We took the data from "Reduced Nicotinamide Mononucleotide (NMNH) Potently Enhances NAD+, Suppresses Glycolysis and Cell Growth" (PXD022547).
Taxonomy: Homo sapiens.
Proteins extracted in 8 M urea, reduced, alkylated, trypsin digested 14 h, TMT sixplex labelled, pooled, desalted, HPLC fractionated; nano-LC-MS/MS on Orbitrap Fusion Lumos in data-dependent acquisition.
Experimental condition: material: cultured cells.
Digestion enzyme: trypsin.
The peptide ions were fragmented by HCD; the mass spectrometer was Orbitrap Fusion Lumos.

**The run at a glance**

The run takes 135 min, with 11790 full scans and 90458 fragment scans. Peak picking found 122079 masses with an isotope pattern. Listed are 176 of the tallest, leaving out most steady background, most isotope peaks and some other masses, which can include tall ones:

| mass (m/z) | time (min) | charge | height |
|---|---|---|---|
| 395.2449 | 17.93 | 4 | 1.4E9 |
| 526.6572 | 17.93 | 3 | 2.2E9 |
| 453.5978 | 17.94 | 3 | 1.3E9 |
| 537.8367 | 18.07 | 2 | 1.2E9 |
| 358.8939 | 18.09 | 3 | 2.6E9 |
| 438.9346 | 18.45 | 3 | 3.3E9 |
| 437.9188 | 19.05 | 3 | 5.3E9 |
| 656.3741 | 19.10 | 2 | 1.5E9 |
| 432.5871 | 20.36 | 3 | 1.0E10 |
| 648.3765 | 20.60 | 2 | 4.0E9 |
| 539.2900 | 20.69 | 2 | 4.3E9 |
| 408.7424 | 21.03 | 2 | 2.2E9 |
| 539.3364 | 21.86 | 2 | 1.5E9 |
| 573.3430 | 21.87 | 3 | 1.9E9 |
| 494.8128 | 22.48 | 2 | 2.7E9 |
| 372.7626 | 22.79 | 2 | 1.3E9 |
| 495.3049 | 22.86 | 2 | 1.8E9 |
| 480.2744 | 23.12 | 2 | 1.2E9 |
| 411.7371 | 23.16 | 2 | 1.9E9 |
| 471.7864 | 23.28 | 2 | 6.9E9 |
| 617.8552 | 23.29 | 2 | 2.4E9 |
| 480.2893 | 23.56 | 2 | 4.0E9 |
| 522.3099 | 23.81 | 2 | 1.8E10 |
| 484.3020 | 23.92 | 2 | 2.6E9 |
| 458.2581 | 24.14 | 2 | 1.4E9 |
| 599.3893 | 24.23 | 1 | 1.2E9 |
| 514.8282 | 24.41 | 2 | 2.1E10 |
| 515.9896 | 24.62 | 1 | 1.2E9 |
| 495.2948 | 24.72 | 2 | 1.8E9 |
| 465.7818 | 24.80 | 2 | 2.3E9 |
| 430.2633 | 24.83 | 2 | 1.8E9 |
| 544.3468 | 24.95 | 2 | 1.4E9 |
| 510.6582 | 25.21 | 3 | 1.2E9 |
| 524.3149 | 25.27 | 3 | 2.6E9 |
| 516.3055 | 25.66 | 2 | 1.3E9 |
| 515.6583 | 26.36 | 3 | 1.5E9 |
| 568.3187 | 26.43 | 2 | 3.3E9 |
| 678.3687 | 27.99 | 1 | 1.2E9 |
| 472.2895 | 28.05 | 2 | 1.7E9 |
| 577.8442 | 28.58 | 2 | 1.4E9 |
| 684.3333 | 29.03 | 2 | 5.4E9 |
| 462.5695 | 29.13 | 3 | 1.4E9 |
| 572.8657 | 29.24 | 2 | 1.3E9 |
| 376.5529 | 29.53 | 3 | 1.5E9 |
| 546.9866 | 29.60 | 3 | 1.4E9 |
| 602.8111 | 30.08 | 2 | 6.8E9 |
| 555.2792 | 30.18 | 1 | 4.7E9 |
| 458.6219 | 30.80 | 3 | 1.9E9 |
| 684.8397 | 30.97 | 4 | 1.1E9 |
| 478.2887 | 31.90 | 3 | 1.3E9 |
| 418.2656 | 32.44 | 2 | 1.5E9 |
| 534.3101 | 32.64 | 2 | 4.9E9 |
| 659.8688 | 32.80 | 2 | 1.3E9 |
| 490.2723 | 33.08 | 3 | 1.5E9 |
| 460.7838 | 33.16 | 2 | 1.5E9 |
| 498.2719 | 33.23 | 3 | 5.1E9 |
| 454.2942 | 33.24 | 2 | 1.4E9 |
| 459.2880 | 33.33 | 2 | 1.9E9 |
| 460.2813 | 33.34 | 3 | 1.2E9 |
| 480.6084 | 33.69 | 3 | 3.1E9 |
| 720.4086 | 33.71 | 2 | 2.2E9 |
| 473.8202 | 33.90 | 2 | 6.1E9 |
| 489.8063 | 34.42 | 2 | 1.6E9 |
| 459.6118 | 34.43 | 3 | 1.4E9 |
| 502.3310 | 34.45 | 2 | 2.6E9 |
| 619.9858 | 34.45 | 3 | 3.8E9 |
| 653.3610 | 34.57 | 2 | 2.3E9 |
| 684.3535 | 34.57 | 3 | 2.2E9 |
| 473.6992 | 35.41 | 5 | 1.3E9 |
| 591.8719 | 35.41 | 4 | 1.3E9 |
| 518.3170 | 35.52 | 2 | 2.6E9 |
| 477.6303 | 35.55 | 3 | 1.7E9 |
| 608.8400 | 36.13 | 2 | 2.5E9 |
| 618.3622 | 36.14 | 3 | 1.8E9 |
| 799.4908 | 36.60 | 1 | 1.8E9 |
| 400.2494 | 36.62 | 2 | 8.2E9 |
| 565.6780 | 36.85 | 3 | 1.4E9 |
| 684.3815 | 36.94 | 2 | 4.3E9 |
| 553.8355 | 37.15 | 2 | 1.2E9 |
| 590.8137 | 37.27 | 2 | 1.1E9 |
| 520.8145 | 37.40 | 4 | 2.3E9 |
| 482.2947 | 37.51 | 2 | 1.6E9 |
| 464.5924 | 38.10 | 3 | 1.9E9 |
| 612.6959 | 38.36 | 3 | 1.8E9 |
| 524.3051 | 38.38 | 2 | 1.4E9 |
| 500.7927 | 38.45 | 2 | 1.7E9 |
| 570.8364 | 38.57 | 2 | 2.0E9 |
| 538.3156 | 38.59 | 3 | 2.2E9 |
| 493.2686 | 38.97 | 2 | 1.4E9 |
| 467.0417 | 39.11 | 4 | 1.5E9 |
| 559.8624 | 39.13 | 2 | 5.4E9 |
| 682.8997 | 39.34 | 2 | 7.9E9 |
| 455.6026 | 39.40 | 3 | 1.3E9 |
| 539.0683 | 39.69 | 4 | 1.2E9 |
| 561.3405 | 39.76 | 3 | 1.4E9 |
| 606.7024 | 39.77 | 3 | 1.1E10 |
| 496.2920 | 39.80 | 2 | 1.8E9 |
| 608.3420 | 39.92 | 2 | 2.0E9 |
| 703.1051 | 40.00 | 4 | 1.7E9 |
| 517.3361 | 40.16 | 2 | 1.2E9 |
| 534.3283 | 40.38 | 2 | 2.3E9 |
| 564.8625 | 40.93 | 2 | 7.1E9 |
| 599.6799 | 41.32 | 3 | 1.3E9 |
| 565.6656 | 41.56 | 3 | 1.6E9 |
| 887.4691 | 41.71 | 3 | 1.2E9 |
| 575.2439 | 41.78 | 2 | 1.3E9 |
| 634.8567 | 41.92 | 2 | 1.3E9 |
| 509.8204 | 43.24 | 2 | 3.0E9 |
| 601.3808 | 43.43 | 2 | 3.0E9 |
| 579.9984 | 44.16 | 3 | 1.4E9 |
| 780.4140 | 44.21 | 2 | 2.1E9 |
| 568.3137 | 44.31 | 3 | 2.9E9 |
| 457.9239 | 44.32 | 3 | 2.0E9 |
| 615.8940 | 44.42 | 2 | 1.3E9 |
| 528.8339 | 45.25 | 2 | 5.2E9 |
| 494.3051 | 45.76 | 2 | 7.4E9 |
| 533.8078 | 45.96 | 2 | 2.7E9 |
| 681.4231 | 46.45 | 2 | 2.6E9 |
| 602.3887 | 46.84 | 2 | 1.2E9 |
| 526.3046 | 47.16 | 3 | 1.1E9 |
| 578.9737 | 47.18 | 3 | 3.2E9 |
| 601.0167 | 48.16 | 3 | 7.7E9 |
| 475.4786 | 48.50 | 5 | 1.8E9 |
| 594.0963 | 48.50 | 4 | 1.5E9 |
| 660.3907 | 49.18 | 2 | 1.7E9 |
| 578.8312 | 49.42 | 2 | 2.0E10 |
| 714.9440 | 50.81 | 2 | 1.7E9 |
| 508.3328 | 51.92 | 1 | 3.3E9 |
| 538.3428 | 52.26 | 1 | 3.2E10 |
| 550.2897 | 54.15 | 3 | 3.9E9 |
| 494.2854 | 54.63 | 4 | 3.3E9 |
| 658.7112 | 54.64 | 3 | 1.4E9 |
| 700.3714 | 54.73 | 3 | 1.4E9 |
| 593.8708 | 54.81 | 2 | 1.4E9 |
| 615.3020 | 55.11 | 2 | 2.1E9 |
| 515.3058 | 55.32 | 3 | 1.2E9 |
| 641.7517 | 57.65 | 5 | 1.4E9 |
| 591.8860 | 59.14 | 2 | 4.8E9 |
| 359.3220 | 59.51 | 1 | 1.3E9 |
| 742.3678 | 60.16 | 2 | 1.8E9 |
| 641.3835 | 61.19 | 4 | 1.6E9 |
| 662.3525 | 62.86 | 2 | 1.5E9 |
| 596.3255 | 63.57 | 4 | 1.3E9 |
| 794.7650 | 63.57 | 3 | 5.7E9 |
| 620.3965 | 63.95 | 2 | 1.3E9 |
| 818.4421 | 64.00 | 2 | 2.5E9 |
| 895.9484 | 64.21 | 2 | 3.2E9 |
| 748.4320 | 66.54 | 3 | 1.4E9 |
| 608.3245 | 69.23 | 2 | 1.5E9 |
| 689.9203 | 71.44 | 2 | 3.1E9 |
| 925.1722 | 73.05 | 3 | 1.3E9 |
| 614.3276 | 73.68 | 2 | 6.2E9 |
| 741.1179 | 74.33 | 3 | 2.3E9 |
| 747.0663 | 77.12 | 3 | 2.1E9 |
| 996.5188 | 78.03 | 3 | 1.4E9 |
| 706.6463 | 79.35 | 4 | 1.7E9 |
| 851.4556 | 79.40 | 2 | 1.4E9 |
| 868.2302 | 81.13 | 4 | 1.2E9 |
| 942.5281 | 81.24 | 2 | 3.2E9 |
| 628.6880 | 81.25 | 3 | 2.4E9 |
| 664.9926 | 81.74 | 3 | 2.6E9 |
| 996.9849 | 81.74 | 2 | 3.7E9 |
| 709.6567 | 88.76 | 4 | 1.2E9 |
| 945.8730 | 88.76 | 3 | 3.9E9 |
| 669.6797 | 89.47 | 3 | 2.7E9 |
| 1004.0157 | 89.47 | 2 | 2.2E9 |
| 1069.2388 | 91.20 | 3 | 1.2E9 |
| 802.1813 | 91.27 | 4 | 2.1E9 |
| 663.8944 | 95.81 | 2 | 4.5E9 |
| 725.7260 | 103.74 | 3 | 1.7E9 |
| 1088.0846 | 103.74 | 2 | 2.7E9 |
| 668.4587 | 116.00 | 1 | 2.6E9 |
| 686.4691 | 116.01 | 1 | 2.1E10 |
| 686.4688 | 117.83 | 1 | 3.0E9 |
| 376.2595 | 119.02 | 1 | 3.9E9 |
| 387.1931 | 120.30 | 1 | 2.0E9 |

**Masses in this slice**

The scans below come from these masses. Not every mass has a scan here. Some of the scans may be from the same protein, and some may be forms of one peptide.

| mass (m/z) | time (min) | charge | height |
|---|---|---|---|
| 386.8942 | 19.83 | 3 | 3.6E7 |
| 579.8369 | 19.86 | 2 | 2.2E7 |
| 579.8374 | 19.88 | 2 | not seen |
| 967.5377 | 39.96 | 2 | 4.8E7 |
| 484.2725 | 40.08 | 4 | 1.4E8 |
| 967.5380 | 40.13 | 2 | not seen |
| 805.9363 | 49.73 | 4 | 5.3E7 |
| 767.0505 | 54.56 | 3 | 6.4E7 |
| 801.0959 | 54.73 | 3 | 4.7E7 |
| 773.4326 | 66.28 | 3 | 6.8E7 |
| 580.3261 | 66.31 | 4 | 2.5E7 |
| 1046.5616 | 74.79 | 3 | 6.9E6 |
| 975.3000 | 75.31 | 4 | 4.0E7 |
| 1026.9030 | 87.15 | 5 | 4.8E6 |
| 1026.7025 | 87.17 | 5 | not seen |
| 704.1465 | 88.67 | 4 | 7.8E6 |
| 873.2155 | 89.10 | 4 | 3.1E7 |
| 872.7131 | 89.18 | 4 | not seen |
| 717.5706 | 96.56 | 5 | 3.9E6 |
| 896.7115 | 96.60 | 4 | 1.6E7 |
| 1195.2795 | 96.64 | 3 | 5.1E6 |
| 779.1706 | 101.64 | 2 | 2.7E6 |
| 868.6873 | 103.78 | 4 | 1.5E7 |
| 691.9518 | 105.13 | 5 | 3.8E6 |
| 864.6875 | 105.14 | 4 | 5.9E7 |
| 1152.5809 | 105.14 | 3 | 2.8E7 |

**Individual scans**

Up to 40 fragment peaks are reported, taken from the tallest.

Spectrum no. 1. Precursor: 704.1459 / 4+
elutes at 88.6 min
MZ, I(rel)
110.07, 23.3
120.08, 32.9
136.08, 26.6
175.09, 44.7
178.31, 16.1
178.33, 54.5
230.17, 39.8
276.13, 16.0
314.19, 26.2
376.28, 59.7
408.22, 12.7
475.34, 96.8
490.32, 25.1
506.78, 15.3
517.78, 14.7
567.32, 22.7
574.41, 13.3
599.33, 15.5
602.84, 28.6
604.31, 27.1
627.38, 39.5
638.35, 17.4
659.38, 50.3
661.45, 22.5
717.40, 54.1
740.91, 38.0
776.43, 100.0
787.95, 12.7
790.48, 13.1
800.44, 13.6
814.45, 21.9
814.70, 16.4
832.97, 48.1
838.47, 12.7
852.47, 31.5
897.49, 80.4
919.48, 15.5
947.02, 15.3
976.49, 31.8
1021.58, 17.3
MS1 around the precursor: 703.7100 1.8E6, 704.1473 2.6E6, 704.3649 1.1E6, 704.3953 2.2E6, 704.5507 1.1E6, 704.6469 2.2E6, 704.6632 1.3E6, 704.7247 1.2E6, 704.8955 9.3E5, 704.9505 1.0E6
Ranking:
1. VNDK[TMT6plex]NPHVALYALEVMESVVK[TMT6plex] [0.99]
Peak labels:
110.07  immonium H
136.08  immonium Y
230.17  cleaved tag
376.28  y(1)
475.34  y(2)
517.78  b(7)++
567.32  b(8)++
574.41  y(3)
602.84  b(9)++
659.38  b(10)++
661.45  y(4)
740.91  b(11)++
776.43  b(12)++
790.48  y(5)
800.44  b(5)
832.97  b(13)++
897.49  b(6)
947.02  b(15)++

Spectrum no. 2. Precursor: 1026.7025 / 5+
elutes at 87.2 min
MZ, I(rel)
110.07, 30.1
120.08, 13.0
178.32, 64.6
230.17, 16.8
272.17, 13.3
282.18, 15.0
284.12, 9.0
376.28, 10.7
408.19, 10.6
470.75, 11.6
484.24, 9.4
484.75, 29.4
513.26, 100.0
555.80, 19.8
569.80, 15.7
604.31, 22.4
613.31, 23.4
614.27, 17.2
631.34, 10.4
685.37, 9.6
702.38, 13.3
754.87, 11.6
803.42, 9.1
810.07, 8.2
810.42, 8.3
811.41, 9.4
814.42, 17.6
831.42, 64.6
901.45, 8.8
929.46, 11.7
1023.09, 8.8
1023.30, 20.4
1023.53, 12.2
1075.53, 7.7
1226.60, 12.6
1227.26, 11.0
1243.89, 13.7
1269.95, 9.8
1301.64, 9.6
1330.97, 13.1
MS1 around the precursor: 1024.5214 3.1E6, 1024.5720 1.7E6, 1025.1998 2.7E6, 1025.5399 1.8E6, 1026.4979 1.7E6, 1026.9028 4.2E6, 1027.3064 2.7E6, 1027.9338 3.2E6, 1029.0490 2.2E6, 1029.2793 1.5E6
Ranking:
1. [TMT6plex]-QLC[Carbamidomethyl]AEHGISPEGIVEEFATEGTDRK[TMT6plex]DVFFYQADDEHYIPR selected as M+2 [0.90]
Peak labels:
110.07  immonium H
120.08  immonium F
230.17  cleaved tag
272.17  y(2)
284.12  internal PEG
484.75  b(6)++
513.26  b(7)++
569.80  b(8)++
604.31  b(9)-H2O++
613.31  b(9)++
631.34  b(3)
685.37  y(5)
702.38  b(4)
754.87  b(12)++
803.42  a(5)
810.07  y(17)+++
811.41  b(13)++
814.42  y(6)
831.42  b(5)
929.46  y(7)
1301.64  y(31)+++

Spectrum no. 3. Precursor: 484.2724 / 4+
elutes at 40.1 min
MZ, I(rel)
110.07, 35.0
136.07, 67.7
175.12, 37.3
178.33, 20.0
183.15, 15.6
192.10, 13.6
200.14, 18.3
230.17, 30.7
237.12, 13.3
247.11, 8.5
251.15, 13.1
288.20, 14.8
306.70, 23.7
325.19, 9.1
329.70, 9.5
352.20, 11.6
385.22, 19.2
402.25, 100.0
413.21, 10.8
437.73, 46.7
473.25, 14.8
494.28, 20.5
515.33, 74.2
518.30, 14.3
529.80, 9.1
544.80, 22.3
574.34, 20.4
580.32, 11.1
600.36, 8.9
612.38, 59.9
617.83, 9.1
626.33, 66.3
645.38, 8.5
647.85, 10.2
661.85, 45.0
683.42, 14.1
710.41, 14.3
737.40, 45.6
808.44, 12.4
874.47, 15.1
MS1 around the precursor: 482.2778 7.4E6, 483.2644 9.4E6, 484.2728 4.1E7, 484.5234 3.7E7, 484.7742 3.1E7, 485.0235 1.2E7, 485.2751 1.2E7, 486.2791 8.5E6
Ranking:
1. YTLHYK[TMT6plex]TDAPLNIR [0.99]
Peak labels:
110.07  immonium H
136.07  immonium Y
175.12  y(1)
230.17  cleaved tag
237.12  a(2)
247.11  b(2)-H2O
251.15  internal LH
288.20  y(2)
306.70  y(5)++
325.19  internal PLN
352.20  internal TLH
385.22  y(3)-NH3
402.25  y(3)
515.33  y(4)
518.30  b(6)++
574.34  internal K[TMT6plex]TD
612.38  y(5)
617.83  b(8)-NH3++
626.33  b(8)++
645.38  internal K[TMT6plex]TDA
661.85  b(9)++
683.42  y(6)
710.41  y(10)++
737.40  internal YK[TMT6plex]TD

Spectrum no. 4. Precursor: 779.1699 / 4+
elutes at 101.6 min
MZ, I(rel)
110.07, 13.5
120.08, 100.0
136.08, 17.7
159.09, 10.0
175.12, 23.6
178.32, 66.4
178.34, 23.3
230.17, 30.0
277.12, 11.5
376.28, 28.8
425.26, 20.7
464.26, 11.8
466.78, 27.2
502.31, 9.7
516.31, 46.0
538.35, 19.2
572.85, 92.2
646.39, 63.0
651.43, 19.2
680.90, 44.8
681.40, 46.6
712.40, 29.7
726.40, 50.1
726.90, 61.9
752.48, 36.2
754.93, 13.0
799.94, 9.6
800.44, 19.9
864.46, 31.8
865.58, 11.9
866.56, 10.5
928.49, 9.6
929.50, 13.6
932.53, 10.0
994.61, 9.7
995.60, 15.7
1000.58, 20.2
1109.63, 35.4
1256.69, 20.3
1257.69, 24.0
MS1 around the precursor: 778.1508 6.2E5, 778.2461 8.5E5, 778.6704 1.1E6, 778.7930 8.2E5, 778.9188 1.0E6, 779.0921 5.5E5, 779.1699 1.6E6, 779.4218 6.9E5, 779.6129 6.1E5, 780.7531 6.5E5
Ranking:
1. [TMT6plex]-K[TMT6plex]DTEVLFC[Carbamidomethyl]FEQFDELTLLHLR selected as M+2 [0.99]
Peak labels:
110.07  immonium H
120.08  immonium F
175.12  y(1)
230.17  cleaved tag
277.12  internal FE
425.26  y(3)
466.78  b(4)++
516.31  b(5)++
538.35  y(4)
572.85  b(6)++
646.39  b(7)++
651.43  y(5)
726.40  b(8)++
726.90  b(8)++ isotope
752.48  y(6)
799.94  b(9)++
800.44  b(9)++ isotope
864.46  b(10)++
928.49  b(11)++
994.61  y(8)
995.60  y(8) isotope
1109.63  y(9)
1256.69  y(10)
1257.69  y(10) isotope

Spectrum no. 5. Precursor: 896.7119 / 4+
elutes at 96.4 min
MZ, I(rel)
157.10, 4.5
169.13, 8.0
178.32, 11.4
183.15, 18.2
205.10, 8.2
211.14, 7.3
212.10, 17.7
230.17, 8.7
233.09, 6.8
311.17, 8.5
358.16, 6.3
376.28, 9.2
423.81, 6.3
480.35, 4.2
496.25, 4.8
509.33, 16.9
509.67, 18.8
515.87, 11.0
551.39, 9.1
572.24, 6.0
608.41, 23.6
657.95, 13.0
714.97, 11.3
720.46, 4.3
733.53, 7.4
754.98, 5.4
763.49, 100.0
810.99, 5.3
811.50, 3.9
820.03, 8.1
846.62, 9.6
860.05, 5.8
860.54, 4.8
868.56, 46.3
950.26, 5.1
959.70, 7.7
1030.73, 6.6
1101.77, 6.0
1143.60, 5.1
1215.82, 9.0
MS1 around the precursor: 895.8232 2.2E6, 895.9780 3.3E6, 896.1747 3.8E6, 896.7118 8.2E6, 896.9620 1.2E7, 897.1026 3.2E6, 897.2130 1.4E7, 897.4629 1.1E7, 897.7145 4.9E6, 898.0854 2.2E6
Ranking:
1. TMLEDLGMDDEGDDDPVPLPNVNAAILK[TMT6plex]K[TMT6plex] [0.90]
Peak labels:
183.15  internal PL-CO
205.10  a(2)
211.14  internal PL
212.10  internal PN
230.17  cleaved tag
233.09  b(2)
311.17  internal PNV
358.16  internal LED
376.28  y(1)
423.81  y(3)++
480.35  y(4)++
496.25  internal PNVNA
509.33  y(10)+++
509.67  y(10)+++ isotope
515.87  y(5)++
551.39  y(6)++
572.24  b(5)-H2O
608.41  y(7)++
657.95  y(8)++
714.97  y(9)++
733.53  y(2)
754.98  y(10)-NH3++
763.49  y(10)++
820.03  y(11)++
846.62  y(3)
860.05  y(12)-NH3++
868.56  y(12)++
959.70  y(4)
1030.73  y(5)
1101.77  y(6)
1215.82  y(7)

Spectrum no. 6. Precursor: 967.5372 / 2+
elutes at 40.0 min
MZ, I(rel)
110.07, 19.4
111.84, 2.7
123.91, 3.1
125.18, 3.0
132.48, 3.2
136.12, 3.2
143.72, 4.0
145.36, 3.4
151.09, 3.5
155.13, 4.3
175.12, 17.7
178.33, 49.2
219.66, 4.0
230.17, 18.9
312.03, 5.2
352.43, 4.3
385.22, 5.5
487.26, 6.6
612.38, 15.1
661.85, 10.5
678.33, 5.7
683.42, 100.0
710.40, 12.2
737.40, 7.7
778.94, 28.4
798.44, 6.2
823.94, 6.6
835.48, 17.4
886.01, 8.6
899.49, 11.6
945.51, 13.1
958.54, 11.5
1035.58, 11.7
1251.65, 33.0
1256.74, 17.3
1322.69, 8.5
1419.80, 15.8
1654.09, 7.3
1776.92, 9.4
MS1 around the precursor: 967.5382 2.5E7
The same neutral mass as scan 3, in a different charge state and at about the same time. The peaks in common include that scan's b(9)++, y(1), y(5), y(6) and y(10)++.
Ranking:
1. YTLHYK[TMT6plex]TDAPLNIR [0.99]
Peak labels:
110.07  immonium H
175.12  y(1)
230.17  cleaved tag
385.22  y(3)-NH3
612.38  y(5)
661.85  b(9)++
678.33  b(5)
683.42  y(6)
710.40  y(10)++
737.40  internal YK[TMT6plex]TD
778.94  y(11)++
798.44  y(7)
823.94  b(12)++
835.48  y(12)++
886.01  y(13)++
899.49  y(8)
958.54  prec-H2O++
1035.58  b(6)
1251.65  b(8)
1256.74  y(9)
1322.69  b(9)
1419.80  y(10)

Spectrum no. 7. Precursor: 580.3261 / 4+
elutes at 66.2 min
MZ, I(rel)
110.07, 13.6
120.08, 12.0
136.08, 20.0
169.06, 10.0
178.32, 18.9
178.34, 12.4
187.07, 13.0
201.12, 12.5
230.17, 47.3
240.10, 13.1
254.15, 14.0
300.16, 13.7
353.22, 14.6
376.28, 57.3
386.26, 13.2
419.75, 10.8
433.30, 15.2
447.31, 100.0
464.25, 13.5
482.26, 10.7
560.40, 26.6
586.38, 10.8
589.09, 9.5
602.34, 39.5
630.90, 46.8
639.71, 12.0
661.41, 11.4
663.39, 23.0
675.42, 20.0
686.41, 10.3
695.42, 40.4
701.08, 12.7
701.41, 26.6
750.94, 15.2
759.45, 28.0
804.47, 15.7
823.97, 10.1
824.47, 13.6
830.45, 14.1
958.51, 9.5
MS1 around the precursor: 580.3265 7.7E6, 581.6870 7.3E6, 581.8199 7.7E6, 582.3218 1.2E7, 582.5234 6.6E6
Ranking:
1. EGIVTATEQEVK[TMT6plex]EDIAK[TMT6plex] [0.99]
Peak labels:
169.06  b(2)-H2O
187.07  b(2)
201.12  internal VT
230.17  cleaved tag
300.16  b(3)
376.28  y(1)
447.31  y(2)
482.26  b(5)-H2O
560.40  y(3)
586.38  internal EVK[TMT6plex]
602.34  internal K[TMT6plex]ED
630.90  y(7)++
675.42  y(4)
686.41  y(8)-H2O++
695.42  y(8)++
701.41  internal VK[TMT6plex]ED
750.94  y(9)-NH3++
759.45  y(9)++
804.47  y(5)
823.97  y(10)++
824.47  y(10)++ isotope

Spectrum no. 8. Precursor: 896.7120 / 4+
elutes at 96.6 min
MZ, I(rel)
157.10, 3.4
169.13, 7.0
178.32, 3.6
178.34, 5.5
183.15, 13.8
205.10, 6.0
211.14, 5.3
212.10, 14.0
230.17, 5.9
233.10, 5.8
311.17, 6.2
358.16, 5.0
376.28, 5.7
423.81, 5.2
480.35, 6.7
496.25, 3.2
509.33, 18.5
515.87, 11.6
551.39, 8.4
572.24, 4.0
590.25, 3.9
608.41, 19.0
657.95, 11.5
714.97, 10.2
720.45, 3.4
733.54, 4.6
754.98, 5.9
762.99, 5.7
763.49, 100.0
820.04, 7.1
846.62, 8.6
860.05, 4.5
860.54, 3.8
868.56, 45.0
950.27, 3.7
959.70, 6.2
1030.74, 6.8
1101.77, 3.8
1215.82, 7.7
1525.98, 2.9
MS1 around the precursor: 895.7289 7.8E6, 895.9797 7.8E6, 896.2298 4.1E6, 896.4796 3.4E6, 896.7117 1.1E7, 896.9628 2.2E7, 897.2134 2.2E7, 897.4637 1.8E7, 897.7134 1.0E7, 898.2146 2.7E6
Same precursor as scan 5 and at about the same time. Recurring here: scan 5's y(7), y(7)++, y(8)++, y(9)++, y(10)++, y(10)+++, y(11)++ and y(12)++.
Ranking:
1. TMLEDLGMDDEGDDDPVPLPNVNAAILK[TMT6plex]K[TMT6plex] [0.99]
Peak labels:
183.15  internal PL-CO
205.10  a(2)
211.14  internal PL
212.10  internal PN
230.17  cleaved tag
233.10  b(2)
311.17  internal PNV
358.16  internal LED
376.28  y(1)
423.81  y(3)++
480.35  y(4)++
496.25  internal PNVNA
509.33  y(10)+++
515.87  y(5)++
551.39  y(6)++
572.24  b(5)-H2O
590.25  b(5)
608.41  y(7)++
657.95  y(8)++
714.97  y(9)++
733.54  y(2)
754.98  y(10)-NH3++
763.49  y(10)++
820.04  y(11)++
846.62  y(3)
860.05  y(12)-NH3++
868.56  y(12)++
959.70  y(4)
1030.74  y(5)
1101.77  y(6)
1215.82  y(7)
1525.98  y(10)

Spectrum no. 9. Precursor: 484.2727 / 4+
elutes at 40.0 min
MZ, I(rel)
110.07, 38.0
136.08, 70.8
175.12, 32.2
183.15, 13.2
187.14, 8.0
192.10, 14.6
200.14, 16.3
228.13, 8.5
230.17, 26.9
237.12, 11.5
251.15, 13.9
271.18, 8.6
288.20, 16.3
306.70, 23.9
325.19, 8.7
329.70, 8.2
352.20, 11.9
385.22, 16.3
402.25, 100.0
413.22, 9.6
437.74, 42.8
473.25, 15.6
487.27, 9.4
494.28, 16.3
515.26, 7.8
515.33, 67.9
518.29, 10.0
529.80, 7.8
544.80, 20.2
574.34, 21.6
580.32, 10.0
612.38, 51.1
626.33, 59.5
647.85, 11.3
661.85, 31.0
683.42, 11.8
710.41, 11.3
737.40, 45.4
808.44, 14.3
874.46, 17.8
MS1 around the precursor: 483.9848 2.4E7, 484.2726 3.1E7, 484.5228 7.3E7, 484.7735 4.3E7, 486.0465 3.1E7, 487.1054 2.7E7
The same precursor as scan 3 and at about the same time. Shared peaks include that scan's y(1), y(2), y(3), y(4), y(5), y(5)++, y(6) and y(10)++.
Ranking:
1. YTLHYK[TMT6plex]TDAPLNIR [0.99]
Peak labels:
110.07  immonium H
136.08  immonium Y
175.12  y(1)
200.14  internal LN-CO
228.13  internal LN
230.17  cleaved tag
237.12  a(2)
251.15  internal LH
271.18  y(2)-NH3
288.20  y(2)
306.70  y(5)++
325.19  internal PLN
352.20  internal TLH
385.22  y(3)-NH3
402.25  y(3)
515.26  b(4)
515.33  y(4)
518.29  b(6)++
574.34  internal K[TMT6plex]TD
612.38  y(5)
626.33  b(8)++
661.85  b(9)++
683.42  y(6)
710.41  y(10)++
737.40  internal YK[TMT6plex]TD

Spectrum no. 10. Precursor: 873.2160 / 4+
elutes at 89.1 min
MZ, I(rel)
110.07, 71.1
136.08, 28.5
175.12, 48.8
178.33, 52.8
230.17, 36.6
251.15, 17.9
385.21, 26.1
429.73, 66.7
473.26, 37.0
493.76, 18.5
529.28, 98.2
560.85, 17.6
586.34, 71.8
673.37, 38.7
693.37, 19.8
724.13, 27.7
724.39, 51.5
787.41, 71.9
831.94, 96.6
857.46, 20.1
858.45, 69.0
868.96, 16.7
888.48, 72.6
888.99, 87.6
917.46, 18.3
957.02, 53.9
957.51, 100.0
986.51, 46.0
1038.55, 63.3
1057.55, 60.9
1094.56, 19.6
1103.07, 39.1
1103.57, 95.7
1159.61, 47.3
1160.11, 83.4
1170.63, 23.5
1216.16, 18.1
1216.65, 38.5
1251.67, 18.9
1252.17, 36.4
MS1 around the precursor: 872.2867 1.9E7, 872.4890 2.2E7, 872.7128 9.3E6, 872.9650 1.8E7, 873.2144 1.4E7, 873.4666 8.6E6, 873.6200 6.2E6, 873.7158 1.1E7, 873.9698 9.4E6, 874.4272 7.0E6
Ranking:
1. [TMT6plex]-ENISNAQALLEYHLSYLQEVEQLRLER selected as M+2 [0.99]
Peak labels:
110.07  immonium H
136.08  immonium Y
175.12  y(1)
230.17  cleaved tag
251.15  internal HL
473.26  b(2)
586.34  b(3)
673.37  b(4)
787.41  b(5)
831.94  y(13)++
858.45  b(6)
888.48  y(14)++
888.99  y(14)++ isotope
986.51  b(7)
1057.55  b(8)
1094.56  y(17)-NH3++
1103.07  y(17)++
1103.57  y(17)++ isotope
1159.61  y(18)++
1160.11  y(18)++ isotope
1170.63  b(9)
1216.16  y(19)++
1216.65  y(19)++ isotope
1251.67  y(20)++
1252.17  y(20)++ isotope

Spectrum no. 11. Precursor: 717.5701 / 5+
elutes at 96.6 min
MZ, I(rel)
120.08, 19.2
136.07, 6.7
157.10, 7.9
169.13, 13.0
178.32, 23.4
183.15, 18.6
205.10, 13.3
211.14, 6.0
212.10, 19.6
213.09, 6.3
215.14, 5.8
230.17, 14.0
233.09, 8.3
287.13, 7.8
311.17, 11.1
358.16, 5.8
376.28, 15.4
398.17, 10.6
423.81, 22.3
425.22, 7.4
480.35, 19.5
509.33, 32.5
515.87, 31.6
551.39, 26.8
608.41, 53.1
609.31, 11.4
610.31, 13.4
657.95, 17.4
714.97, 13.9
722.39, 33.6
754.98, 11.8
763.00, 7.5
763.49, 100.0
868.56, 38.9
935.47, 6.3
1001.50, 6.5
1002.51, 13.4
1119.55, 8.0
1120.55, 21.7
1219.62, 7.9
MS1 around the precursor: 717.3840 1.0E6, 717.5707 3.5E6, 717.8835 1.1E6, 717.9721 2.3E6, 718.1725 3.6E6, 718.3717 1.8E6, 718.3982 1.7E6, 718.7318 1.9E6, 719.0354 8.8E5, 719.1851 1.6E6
Same neutral mass as scan 5, at another charge and at about the same time. Shared peaks include that scan's y(5)++, y(6)++, y(7)++, y(8)++, y(9)++, y(10)++, y(10)+++ and y(12)++.
Ranking:
1. TMLEDLGMDDEGDDDPVPLPNVNAAILK[TMT6plex]K[TMT6plex] [0.90]
Peak labels:
183.15  internal PL-CO
205.10  a(2)
211.14  internal PL
212.10  internal PN
213.09  internal DP
230.17  cleaved tag
233.09  b(2)
311.17  internal PNV
358.16  internal LED
376.28  y(1)
423.81  y(3)++
425.22  internal PNVN
480.35  y(4)++
509.33  y(10)+++
515.87  y(5)++
551.39  y(6)++
608.41  y(7)++
657.95  y(8)++
714.97  y(9)++
754.98  y(10)-NH3++
763.49  y(10)++
868.56  y(12)++

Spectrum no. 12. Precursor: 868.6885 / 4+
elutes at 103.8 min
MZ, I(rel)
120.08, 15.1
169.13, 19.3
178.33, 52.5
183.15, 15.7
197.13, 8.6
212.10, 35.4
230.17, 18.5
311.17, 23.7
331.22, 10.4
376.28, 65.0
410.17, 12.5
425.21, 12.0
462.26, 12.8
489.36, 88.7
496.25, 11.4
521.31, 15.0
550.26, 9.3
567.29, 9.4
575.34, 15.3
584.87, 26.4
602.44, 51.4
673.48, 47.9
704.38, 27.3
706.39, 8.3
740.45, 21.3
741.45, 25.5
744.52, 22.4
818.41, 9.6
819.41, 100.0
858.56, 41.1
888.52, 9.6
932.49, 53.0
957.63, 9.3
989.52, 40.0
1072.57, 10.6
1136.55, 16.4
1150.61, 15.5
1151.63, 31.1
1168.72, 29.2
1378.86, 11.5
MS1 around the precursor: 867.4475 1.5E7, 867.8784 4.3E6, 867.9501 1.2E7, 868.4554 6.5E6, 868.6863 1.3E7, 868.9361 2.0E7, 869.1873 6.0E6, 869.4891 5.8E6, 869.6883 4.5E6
Ranking:
1. [TMT6plex]-TMLEDLGM[Oxidation]DDEGDDDPVPLPNVNAAILK[TMT6plex] [0.99]
Peak labels:
169.13  internal PV-CO
197.13  internal PV
212.10  internal PN
230.17  cleaved tag
311.17  internal PNV
331.22  b(1)
376.28  y(1)
425.21  internal PNVN
462.26  b(2)
489.36  y(2)
496.25  internal PNVNA
521.31  internal PLPNV
567.29  internal PNVNAA
575.34  b(3)
584.87  y(9)++
602.44  y(3)
673.48  y(4)
704.38  b(4)
744.52  y(5)
819.41  b(5)
858.56  y(6)
932.49  b(6)
957.63  y(7)
989.52  b(7)
1136.55  b(8)
1168.72  y(9)
1378.86  y(11)

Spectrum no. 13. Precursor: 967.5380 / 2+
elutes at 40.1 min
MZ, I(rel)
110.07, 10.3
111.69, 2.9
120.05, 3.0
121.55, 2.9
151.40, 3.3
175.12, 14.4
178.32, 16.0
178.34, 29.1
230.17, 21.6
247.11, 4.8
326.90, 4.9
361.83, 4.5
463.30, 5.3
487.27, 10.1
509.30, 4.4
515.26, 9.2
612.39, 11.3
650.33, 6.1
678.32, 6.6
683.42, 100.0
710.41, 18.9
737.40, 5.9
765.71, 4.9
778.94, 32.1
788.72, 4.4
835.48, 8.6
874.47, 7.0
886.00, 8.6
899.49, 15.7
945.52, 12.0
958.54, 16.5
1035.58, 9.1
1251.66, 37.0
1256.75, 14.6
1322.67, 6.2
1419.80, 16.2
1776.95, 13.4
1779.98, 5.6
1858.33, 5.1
Same neutral mass as scan 9, at another charge and at about the same time. The peaks in common include scan 9's b(4), y(1), y(5), y(6) and y(10)++.
Ranking:
1. YTLHYK[TMT6plex]TDAPLNIR [0.99]
Peak labels:
110.07  immonium H
175.12  y(1)
230.17  cleaved tag
247.11  b(2)-H2O
487.27  a(4)
515.26  b(4)
612.39  y(5)
650.33  a(5)
678.32  b(5)
683.42  y(6)
710.41  y(10)++
737.40  internal YK[TMT6plex]TD
778.94  y(11)++
835.48  y(12)++
886.00  y(13)++
899.49  y(8)
958.54  prec-H2O++
1035.58  b(6)
1251.66  b(8)
1256.75  y(9)
1419.80  y(10)

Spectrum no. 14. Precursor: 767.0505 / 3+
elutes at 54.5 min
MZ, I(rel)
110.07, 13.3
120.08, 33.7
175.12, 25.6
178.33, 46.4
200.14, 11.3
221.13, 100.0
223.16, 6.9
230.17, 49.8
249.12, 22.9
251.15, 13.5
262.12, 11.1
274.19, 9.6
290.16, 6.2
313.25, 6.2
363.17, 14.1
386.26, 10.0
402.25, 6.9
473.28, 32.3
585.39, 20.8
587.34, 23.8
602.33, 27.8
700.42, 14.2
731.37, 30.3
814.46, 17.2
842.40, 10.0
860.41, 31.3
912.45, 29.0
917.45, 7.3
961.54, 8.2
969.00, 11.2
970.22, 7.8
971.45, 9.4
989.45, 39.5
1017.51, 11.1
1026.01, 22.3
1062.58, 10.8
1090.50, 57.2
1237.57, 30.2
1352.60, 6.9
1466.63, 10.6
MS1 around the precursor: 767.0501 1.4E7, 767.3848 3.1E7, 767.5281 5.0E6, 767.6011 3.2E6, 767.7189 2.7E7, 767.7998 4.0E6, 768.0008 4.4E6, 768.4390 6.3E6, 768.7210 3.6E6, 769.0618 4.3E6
Ranking:
1. TFNIK[TMT6plex]NDFTEEEEAQVR [0.99]
Peak labels:
120.08  immonium F
175.12  y(1)
221.13  a(2)
230.17  cleaved tag
249.12  b(2)
262.12  internal FN
274.19  y(2)
363.17  b(3)
402.25  y(3)
473.28  y(4)
585.39  internal NIK[TMT6plex]
587.34  internal K[TMT6plex]ND
602.33  y(5)
731.37  y(6)
842.40  y(7)-H2O
860.41  y(7)
912.45  y(13)++
969.00  y(14)++
971.45  y(8)-H2O
989.45  y(8)
1017.51  y(15)-NH3++
1026.01  y(15)++
1062.58  b(7)
1090.50  y(9)
1237.57  y(10)
1352.60  y(11)
1466.63  y(12)

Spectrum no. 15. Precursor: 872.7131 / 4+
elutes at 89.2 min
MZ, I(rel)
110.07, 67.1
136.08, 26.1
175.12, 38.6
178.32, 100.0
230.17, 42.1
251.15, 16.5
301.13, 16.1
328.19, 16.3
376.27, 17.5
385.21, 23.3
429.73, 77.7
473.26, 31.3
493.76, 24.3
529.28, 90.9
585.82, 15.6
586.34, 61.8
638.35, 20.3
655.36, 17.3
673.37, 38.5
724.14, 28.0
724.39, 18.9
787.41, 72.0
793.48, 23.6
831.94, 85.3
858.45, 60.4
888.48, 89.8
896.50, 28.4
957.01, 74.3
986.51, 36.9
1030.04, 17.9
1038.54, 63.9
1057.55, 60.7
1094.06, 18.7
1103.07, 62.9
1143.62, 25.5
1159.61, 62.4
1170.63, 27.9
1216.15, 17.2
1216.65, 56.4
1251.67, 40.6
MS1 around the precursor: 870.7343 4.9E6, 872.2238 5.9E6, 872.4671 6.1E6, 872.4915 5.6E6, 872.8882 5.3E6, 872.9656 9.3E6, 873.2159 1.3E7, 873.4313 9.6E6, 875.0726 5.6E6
Ranking:
1. [TMT6plex]-ENISNAQALLEYHLSYLQEVEQLRLER [0.99]
Peak labels:
110.07  immonium H
136.08  immonium Y
175.12  y(1)
230.17  cleaved tag
251.15  internal HL
301.13  internal YH
473.26  b(2)
586.34  b(3)
638.35  y(15)+++
655.36  b(4)-H2O
673.37  b(4)
787.41  b(5)
831.94  y(13)++
858.45  b(6)
888.48  y(14)++
986.51  b(7)
1057.55  b(8)
1094.06  y(17)-H2O++
1103.07  y(17)++
1159.61  y(18)++
1170.63  b(9)
1216.15  y(19)++
1251.67  y(20)++

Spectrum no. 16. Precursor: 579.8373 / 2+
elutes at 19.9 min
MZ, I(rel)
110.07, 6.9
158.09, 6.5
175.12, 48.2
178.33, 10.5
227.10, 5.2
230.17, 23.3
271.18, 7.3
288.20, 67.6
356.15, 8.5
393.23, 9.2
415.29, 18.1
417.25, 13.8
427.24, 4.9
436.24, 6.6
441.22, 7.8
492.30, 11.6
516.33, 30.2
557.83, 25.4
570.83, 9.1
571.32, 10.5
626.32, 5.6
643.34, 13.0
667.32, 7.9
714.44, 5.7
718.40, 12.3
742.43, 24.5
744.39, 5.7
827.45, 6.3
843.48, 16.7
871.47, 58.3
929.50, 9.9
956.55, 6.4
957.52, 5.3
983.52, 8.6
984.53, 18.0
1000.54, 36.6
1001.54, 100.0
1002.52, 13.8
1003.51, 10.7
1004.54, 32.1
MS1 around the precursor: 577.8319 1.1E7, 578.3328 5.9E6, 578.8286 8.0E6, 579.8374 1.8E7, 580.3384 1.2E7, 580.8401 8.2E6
Ranking:
1. GK[TMT6plex]TPEEIR [0.98]
Peak labels:
158.09  y(1)-NH3
175.12  y(1)
227.10  internal PE
230.17  cleaved tag
271.18  y(2)-NH3
288.20  y(2)
356.15  internal PEE
415.29  b(2)
417.25  y(3)
427.24  b(6)-H2O++
436.24  b(6)++
516.33  b(3)
570.83  prec-H2O++
626.32  y(5)-NH3
643.34  y(5)
714.44  a(5)
742.43  b(5)
744.39  y(6)
843.48  a(6)
871.47  b(6)

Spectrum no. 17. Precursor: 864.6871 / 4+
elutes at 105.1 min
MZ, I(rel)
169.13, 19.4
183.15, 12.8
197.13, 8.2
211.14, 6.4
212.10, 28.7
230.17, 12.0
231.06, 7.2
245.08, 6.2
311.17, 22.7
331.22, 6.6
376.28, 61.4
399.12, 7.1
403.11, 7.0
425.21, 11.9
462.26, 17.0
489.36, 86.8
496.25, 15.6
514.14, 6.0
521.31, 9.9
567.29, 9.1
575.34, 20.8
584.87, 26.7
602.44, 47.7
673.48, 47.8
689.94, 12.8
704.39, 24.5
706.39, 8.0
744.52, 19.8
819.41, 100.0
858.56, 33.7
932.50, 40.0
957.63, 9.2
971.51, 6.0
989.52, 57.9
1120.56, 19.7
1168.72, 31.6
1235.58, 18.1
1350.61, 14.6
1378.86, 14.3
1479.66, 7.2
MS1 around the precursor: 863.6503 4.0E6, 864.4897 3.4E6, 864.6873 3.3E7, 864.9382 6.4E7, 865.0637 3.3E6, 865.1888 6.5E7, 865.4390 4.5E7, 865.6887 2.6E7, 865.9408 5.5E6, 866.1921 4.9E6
Compared with scan 12, this peptide measures about 16.01 Da lighter. Shared peaks include scan 12's y(3), y(4), y(5), y(6), y(7), y(9), y(9)++ and y(11). Moved by the same mass: that scan's b(8) to 1120.56.
Ranking:
1. [TMT6plex]-TMLEDLGMDDEGDDDPVPLPNVNAAILK[TMT6plex] [0.99]
Peak labels:
169.13  internal PV-CO
183.15  internal PL-CO
197.13  internal PV
211.14  internal PL
212.10  internal PN
230.17  cleaved tag
231.06  internal DD
245.08  internal ED
311.17  internal PNV
331.22  b(1)
376.28  y(1)
403.11  internal GDDD
425.21  internal PNVN
462.26  b(2)
489.36  y(2)
496.25  internal PNVNA
521.31  internal PLPNV
567.29  internal PNVNAA
575.34  b(3)
584.87  y(9)++
602.44  y(3)
673.48  y(4)
689.94  y(11)++
704.39  b(4)
744.52  y(5)
819.41  b(5)
858.56  y(6)
932.50  b(6)
957.63  y(7)
971.51  b(7)-H2O
989.52  b(7)
1120.56  b(8)
1168.72  y(9)
1235.58  b(9)
1350.61  b(10)
1378.86  y(11)
1479.66  b(11)

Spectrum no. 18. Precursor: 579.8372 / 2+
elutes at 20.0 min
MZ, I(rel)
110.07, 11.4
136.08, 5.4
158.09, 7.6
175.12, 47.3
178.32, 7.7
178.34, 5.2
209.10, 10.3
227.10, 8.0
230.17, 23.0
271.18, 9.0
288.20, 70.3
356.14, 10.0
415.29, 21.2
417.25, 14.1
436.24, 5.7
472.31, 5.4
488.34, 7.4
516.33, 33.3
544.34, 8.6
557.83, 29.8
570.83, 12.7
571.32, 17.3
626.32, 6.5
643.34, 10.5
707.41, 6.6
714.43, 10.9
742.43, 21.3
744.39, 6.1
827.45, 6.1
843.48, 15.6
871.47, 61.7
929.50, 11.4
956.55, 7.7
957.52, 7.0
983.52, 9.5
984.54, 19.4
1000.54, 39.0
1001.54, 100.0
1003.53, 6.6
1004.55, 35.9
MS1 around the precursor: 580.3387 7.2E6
Same precursor as scan 16 and at about the same time. Recurring here: scan 16's b(5), b(6), b(6)++, y(1), y(2), y(3), y(5) and y(6).
Ranking:
1. GK[TMT6plex]TPEEIR [0.95]
Peak labels:
158.09  y(1)-NH3
175.12  y(1)
227.10  internal PE
230.17  cleaved tag
271.18  y(2)-NH3
288.20  y(2)
356.14  internal PEE
415.29  b(2)
417.25  y(3)
436.24  b(6)++
488.34  a(3)
516.33  b(3)
570.83  prec-H2O++
571.32  prec-NH3++
626.32  y(5)-NH3
643.34  y(5)
714.43  a(5)
742.43  b(5)
744.39  y(6)
843.48  a(6)
871.47  b(6)

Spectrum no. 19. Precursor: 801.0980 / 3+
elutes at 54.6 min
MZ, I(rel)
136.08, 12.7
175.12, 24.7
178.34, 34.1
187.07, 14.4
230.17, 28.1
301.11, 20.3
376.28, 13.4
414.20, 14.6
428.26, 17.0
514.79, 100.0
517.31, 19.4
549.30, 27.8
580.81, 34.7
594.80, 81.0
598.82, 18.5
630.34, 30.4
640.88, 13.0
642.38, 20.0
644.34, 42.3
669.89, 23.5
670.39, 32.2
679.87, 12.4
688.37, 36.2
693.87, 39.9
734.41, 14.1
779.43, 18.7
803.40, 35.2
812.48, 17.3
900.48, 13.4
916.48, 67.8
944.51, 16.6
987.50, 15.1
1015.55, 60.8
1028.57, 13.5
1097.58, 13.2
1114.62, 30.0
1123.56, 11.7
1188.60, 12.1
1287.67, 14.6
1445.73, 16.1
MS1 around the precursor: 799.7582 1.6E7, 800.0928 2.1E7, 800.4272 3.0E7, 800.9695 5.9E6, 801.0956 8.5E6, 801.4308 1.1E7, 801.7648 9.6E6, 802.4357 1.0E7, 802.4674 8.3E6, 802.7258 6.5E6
Ranking:
1. [TMT6plex]-RLTQNADC[Carbamidomethyl]VVVLDNTALNR [0.90]
Peak labels:
175.12  y(1)
187.07  internal AD
230.17  cleaved tag
301.11  internal NAD
514.79  b(7)++
549.30  y(10)-NH3++
594.80  b(8)++
644.34  b(9)++
688.37  y(6)
693.87  b(10)++
803.40  y(7)
916.48  y(8)
1015.55  y(9)
1028.57  b(7)
1114.62  y(10)
1188.60  b(8)
1287.67  b(9)

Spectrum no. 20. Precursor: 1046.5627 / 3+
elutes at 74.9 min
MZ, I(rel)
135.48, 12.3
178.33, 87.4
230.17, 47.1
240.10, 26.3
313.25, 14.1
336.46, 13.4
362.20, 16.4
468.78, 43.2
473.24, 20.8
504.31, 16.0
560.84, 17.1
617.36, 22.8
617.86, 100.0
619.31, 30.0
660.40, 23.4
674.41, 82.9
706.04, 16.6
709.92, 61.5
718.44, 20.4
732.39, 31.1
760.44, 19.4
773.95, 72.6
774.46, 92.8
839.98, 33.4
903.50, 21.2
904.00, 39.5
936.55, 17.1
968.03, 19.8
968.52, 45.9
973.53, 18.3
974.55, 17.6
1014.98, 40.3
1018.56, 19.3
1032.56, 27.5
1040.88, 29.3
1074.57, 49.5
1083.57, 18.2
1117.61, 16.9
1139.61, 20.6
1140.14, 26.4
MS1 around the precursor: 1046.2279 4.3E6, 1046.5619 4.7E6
Ranking: none found

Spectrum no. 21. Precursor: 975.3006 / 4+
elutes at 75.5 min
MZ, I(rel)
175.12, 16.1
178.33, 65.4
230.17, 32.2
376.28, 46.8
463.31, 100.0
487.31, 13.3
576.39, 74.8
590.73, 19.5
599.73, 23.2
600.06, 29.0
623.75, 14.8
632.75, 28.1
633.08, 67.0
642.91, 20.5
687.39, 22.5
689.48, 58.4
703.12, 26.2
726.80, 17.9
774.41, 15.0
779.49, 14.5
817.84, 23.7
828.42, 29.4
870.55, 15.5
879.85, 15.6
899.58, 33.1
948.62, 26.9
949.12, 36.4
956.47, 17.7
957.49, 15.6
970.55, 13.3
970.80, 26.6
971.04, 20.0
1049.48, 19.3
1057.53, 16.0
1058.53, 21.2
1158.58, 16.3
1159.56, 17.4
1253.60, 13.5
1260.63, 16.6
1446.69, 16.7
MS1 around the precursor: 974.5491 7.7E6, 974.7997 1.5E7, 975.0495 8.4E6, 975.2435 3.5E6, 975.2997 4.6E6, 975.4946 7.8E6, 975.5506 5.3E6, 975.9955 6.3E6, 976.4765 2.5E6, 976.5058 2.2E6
Ranking: not identified

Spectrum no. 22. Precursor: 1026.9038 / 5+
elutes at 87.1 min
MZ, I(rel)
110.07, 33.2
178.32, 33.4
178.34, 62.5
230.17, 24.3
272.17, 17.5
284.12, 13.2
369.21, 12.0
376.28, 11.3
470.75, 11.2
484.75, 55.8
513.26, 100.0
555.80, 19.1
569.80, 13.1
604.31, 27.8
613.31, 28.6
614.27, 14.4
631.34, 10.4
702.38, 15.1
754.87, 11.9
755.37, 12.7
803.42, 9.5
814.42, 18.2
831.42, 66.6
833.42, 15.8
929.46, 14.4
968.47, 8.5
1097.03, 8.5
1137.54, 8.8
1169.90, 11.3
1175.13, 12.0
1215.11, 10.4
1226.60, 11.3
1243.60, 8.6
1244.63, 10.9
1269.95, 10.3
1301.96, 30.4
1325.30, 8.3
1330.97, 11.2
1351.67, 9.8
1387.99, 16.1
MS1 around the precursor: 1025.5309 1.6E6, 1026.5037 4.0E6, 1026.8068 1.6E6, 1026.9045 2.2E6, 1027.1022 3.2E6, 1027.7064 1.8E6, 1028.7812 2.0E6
Ranking:
1. [TMT6plex]-QLC[Carbamidomethyl]AEHGISPEGIVEEFATEGTDRK[TMT6plex]DVFFYQADDEHYIPR selected as M+3 [0.90]
Peak labels:
110.07  immonium H
230.17  cleaved tag
272.17  y(2)
284.12  internal PEG
484.75  b(6)++
513.26  b(7)++
569.80  b(8)++
604.31  b(9)-H2O++
613.31  b(9)++
631.34  b(3)
702.38  b(4)
754.87  b(12)++
755.37  b(12)++ isotope
803.42  a(5)
814.42  y(6)
831.42  b(5)
968.47  b(6)

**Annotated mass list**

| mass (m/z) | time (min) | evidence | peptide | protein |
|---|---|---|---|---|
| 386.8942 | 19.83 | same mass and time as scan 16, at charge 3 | GK[TMT6plex]TPEEIR | SKP1 |
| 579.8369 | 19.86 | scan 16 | GK[TMT6plex]TPEEIR | SKP1 |
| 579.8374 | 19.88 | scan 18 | GK[TMT6plex]TPEEIR | SKP1 |
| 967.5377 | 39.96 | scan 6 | YTLHYK[TMT6plex]TDAPLNIR | TRAP1 |
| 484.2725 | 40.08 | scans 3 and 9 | YTLHYK[TMT6plex]TDAPLNIR | TRAP1 |
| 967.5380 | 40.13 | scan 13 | YTLHYK[TMT6plex]TDAPLNIR | TRAP1 |
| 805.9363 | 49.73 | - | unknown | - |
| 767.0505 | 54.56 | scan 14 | TFNIK[TMT6plex]NDFTEEEEAQVR | SKP1 |
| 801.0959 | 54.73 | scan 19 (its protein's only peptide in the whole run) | [TMT6plex]-RLTQNADC[Carbamidomethyl]VVVLDNTALNR | TUBG2 (or a close relative) (rests on one peptide) |
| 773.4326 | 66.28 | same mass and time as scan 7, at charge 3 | EGIVTATEQEVK[TMT6plex]EDIAK[TMT6plex] | TRAP1 |
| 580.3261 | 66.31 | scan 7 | EGIVTATEQEVK[TMT6plex]EDIAK[TMT6plex] | TRAP1 |
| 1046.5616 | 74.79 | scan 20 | unknown | - |
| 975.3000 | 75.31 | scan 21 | unknown | - |
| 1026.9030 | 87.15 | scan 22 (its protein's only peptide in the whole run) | [TMT6plex]-QLC[Carbamidomethyl]AEHGISPEGIVEEFATEGTDRK[TMT6plex]DVFFYQADDEHYIPR selected as M+3 | TUBG2 (or a close relative) (rests on one peptide) |
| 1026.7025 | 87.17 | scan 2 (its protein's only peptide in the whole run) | [TMT6plex]-QLC[Carbamidomethyl]AEHGISPEGIVEEFATEGTDRK[TMT6plex]DVFFYQADDEHYIPR selected as M+2 | TUBG2 (or a close relative) (rests on one peptide) |
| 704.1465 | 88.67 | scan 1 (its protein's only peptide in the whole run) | VNDK[TMT6plex]NPHVALYALEVMESVVK[TMT6plex] | HGS (rests on one peptide) |
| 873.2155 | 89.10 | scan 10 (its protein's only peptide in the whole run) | [TMT6plex]-ENISNAQALLEYHLSYLQEVEQLRLER selected as M+2 | FXR2 (rests on one peptide) |
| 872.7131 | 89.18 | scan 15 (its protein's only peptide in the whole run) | [TMT6plex]-ENISNAQALLEYHLSYLQEVEQLRLER | FXR2 (rests on one peptide) |
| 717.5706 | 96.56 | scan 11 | TMLEDLGMDDEGDDDPVPLPNVNAAILK[TMT6plex]K[TMT6plex] | SKP1 |
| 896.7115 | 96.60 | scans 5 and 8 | TMLEDLGMDDEGDDDPVPLPNVNAAILK[TMT6plex]K[TMT6plex] | SKP1 |
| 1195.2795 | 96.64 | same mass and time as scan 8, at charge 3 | TMLEDLGMDDEGDDDPVPLPNVNAAILK[TMT6plex]K[TMT6plex] | SKP1 |
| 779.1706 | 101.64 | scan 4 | [TMT6plex]-K[TMT6plex]DTEVLFC[Carbamidomethyl]FEQFDELTLLHLR selected as M+2 | TRAP1 |
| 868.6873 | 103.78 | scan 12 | [TMT6plex]-TMLEDLGM[Oxidation]DDEGDDDPVPLPNVNAAILK[TMT6plex] | SKP1 |
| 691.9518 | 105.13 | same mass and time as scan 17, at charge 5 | [TMT6plex]-TMLEDLGMDDEGDDDPVPLPNVNAAILK[TMT6plex] | SKP1 |
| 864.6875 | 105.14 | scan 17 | [TMT6plex]-TMLEDLGMDDEGDDDPVPLPNVNAAILK[TMT6plex] | SKP1 |
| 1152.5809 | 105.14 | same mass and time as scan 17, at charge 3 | [TMT6plex]-TMLEDLGMDDEGDDDPVPLPNVNAAILK[TMT6plex] | SKP1 |

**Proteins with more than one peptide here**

- Scans 2, 19 and 22: 2 peptides of Tubulin gamma-2 chain (TUBG2, Q9NRH3). These scans cover residues 24-63 and 194-212 of its 451 residues. Each could also come from a close relative.
- Scans 3, 4, 6, 7, 9 and 13: 3 peptides of Heat shock protein 75 kDa, mitochondrial (TRAP1, Q12931). These scans cover residues 327-340, 450-466 and 520-540 of its 704 residues.
- Scans 5, 8, 11, 12, 14, 16, 17 and 18: 4 peptides of S-phase kinase-associated protein 1 (SKP1, P63208). These scans cover residues 29-57, 129-136 and 138-154 of its 163 residues.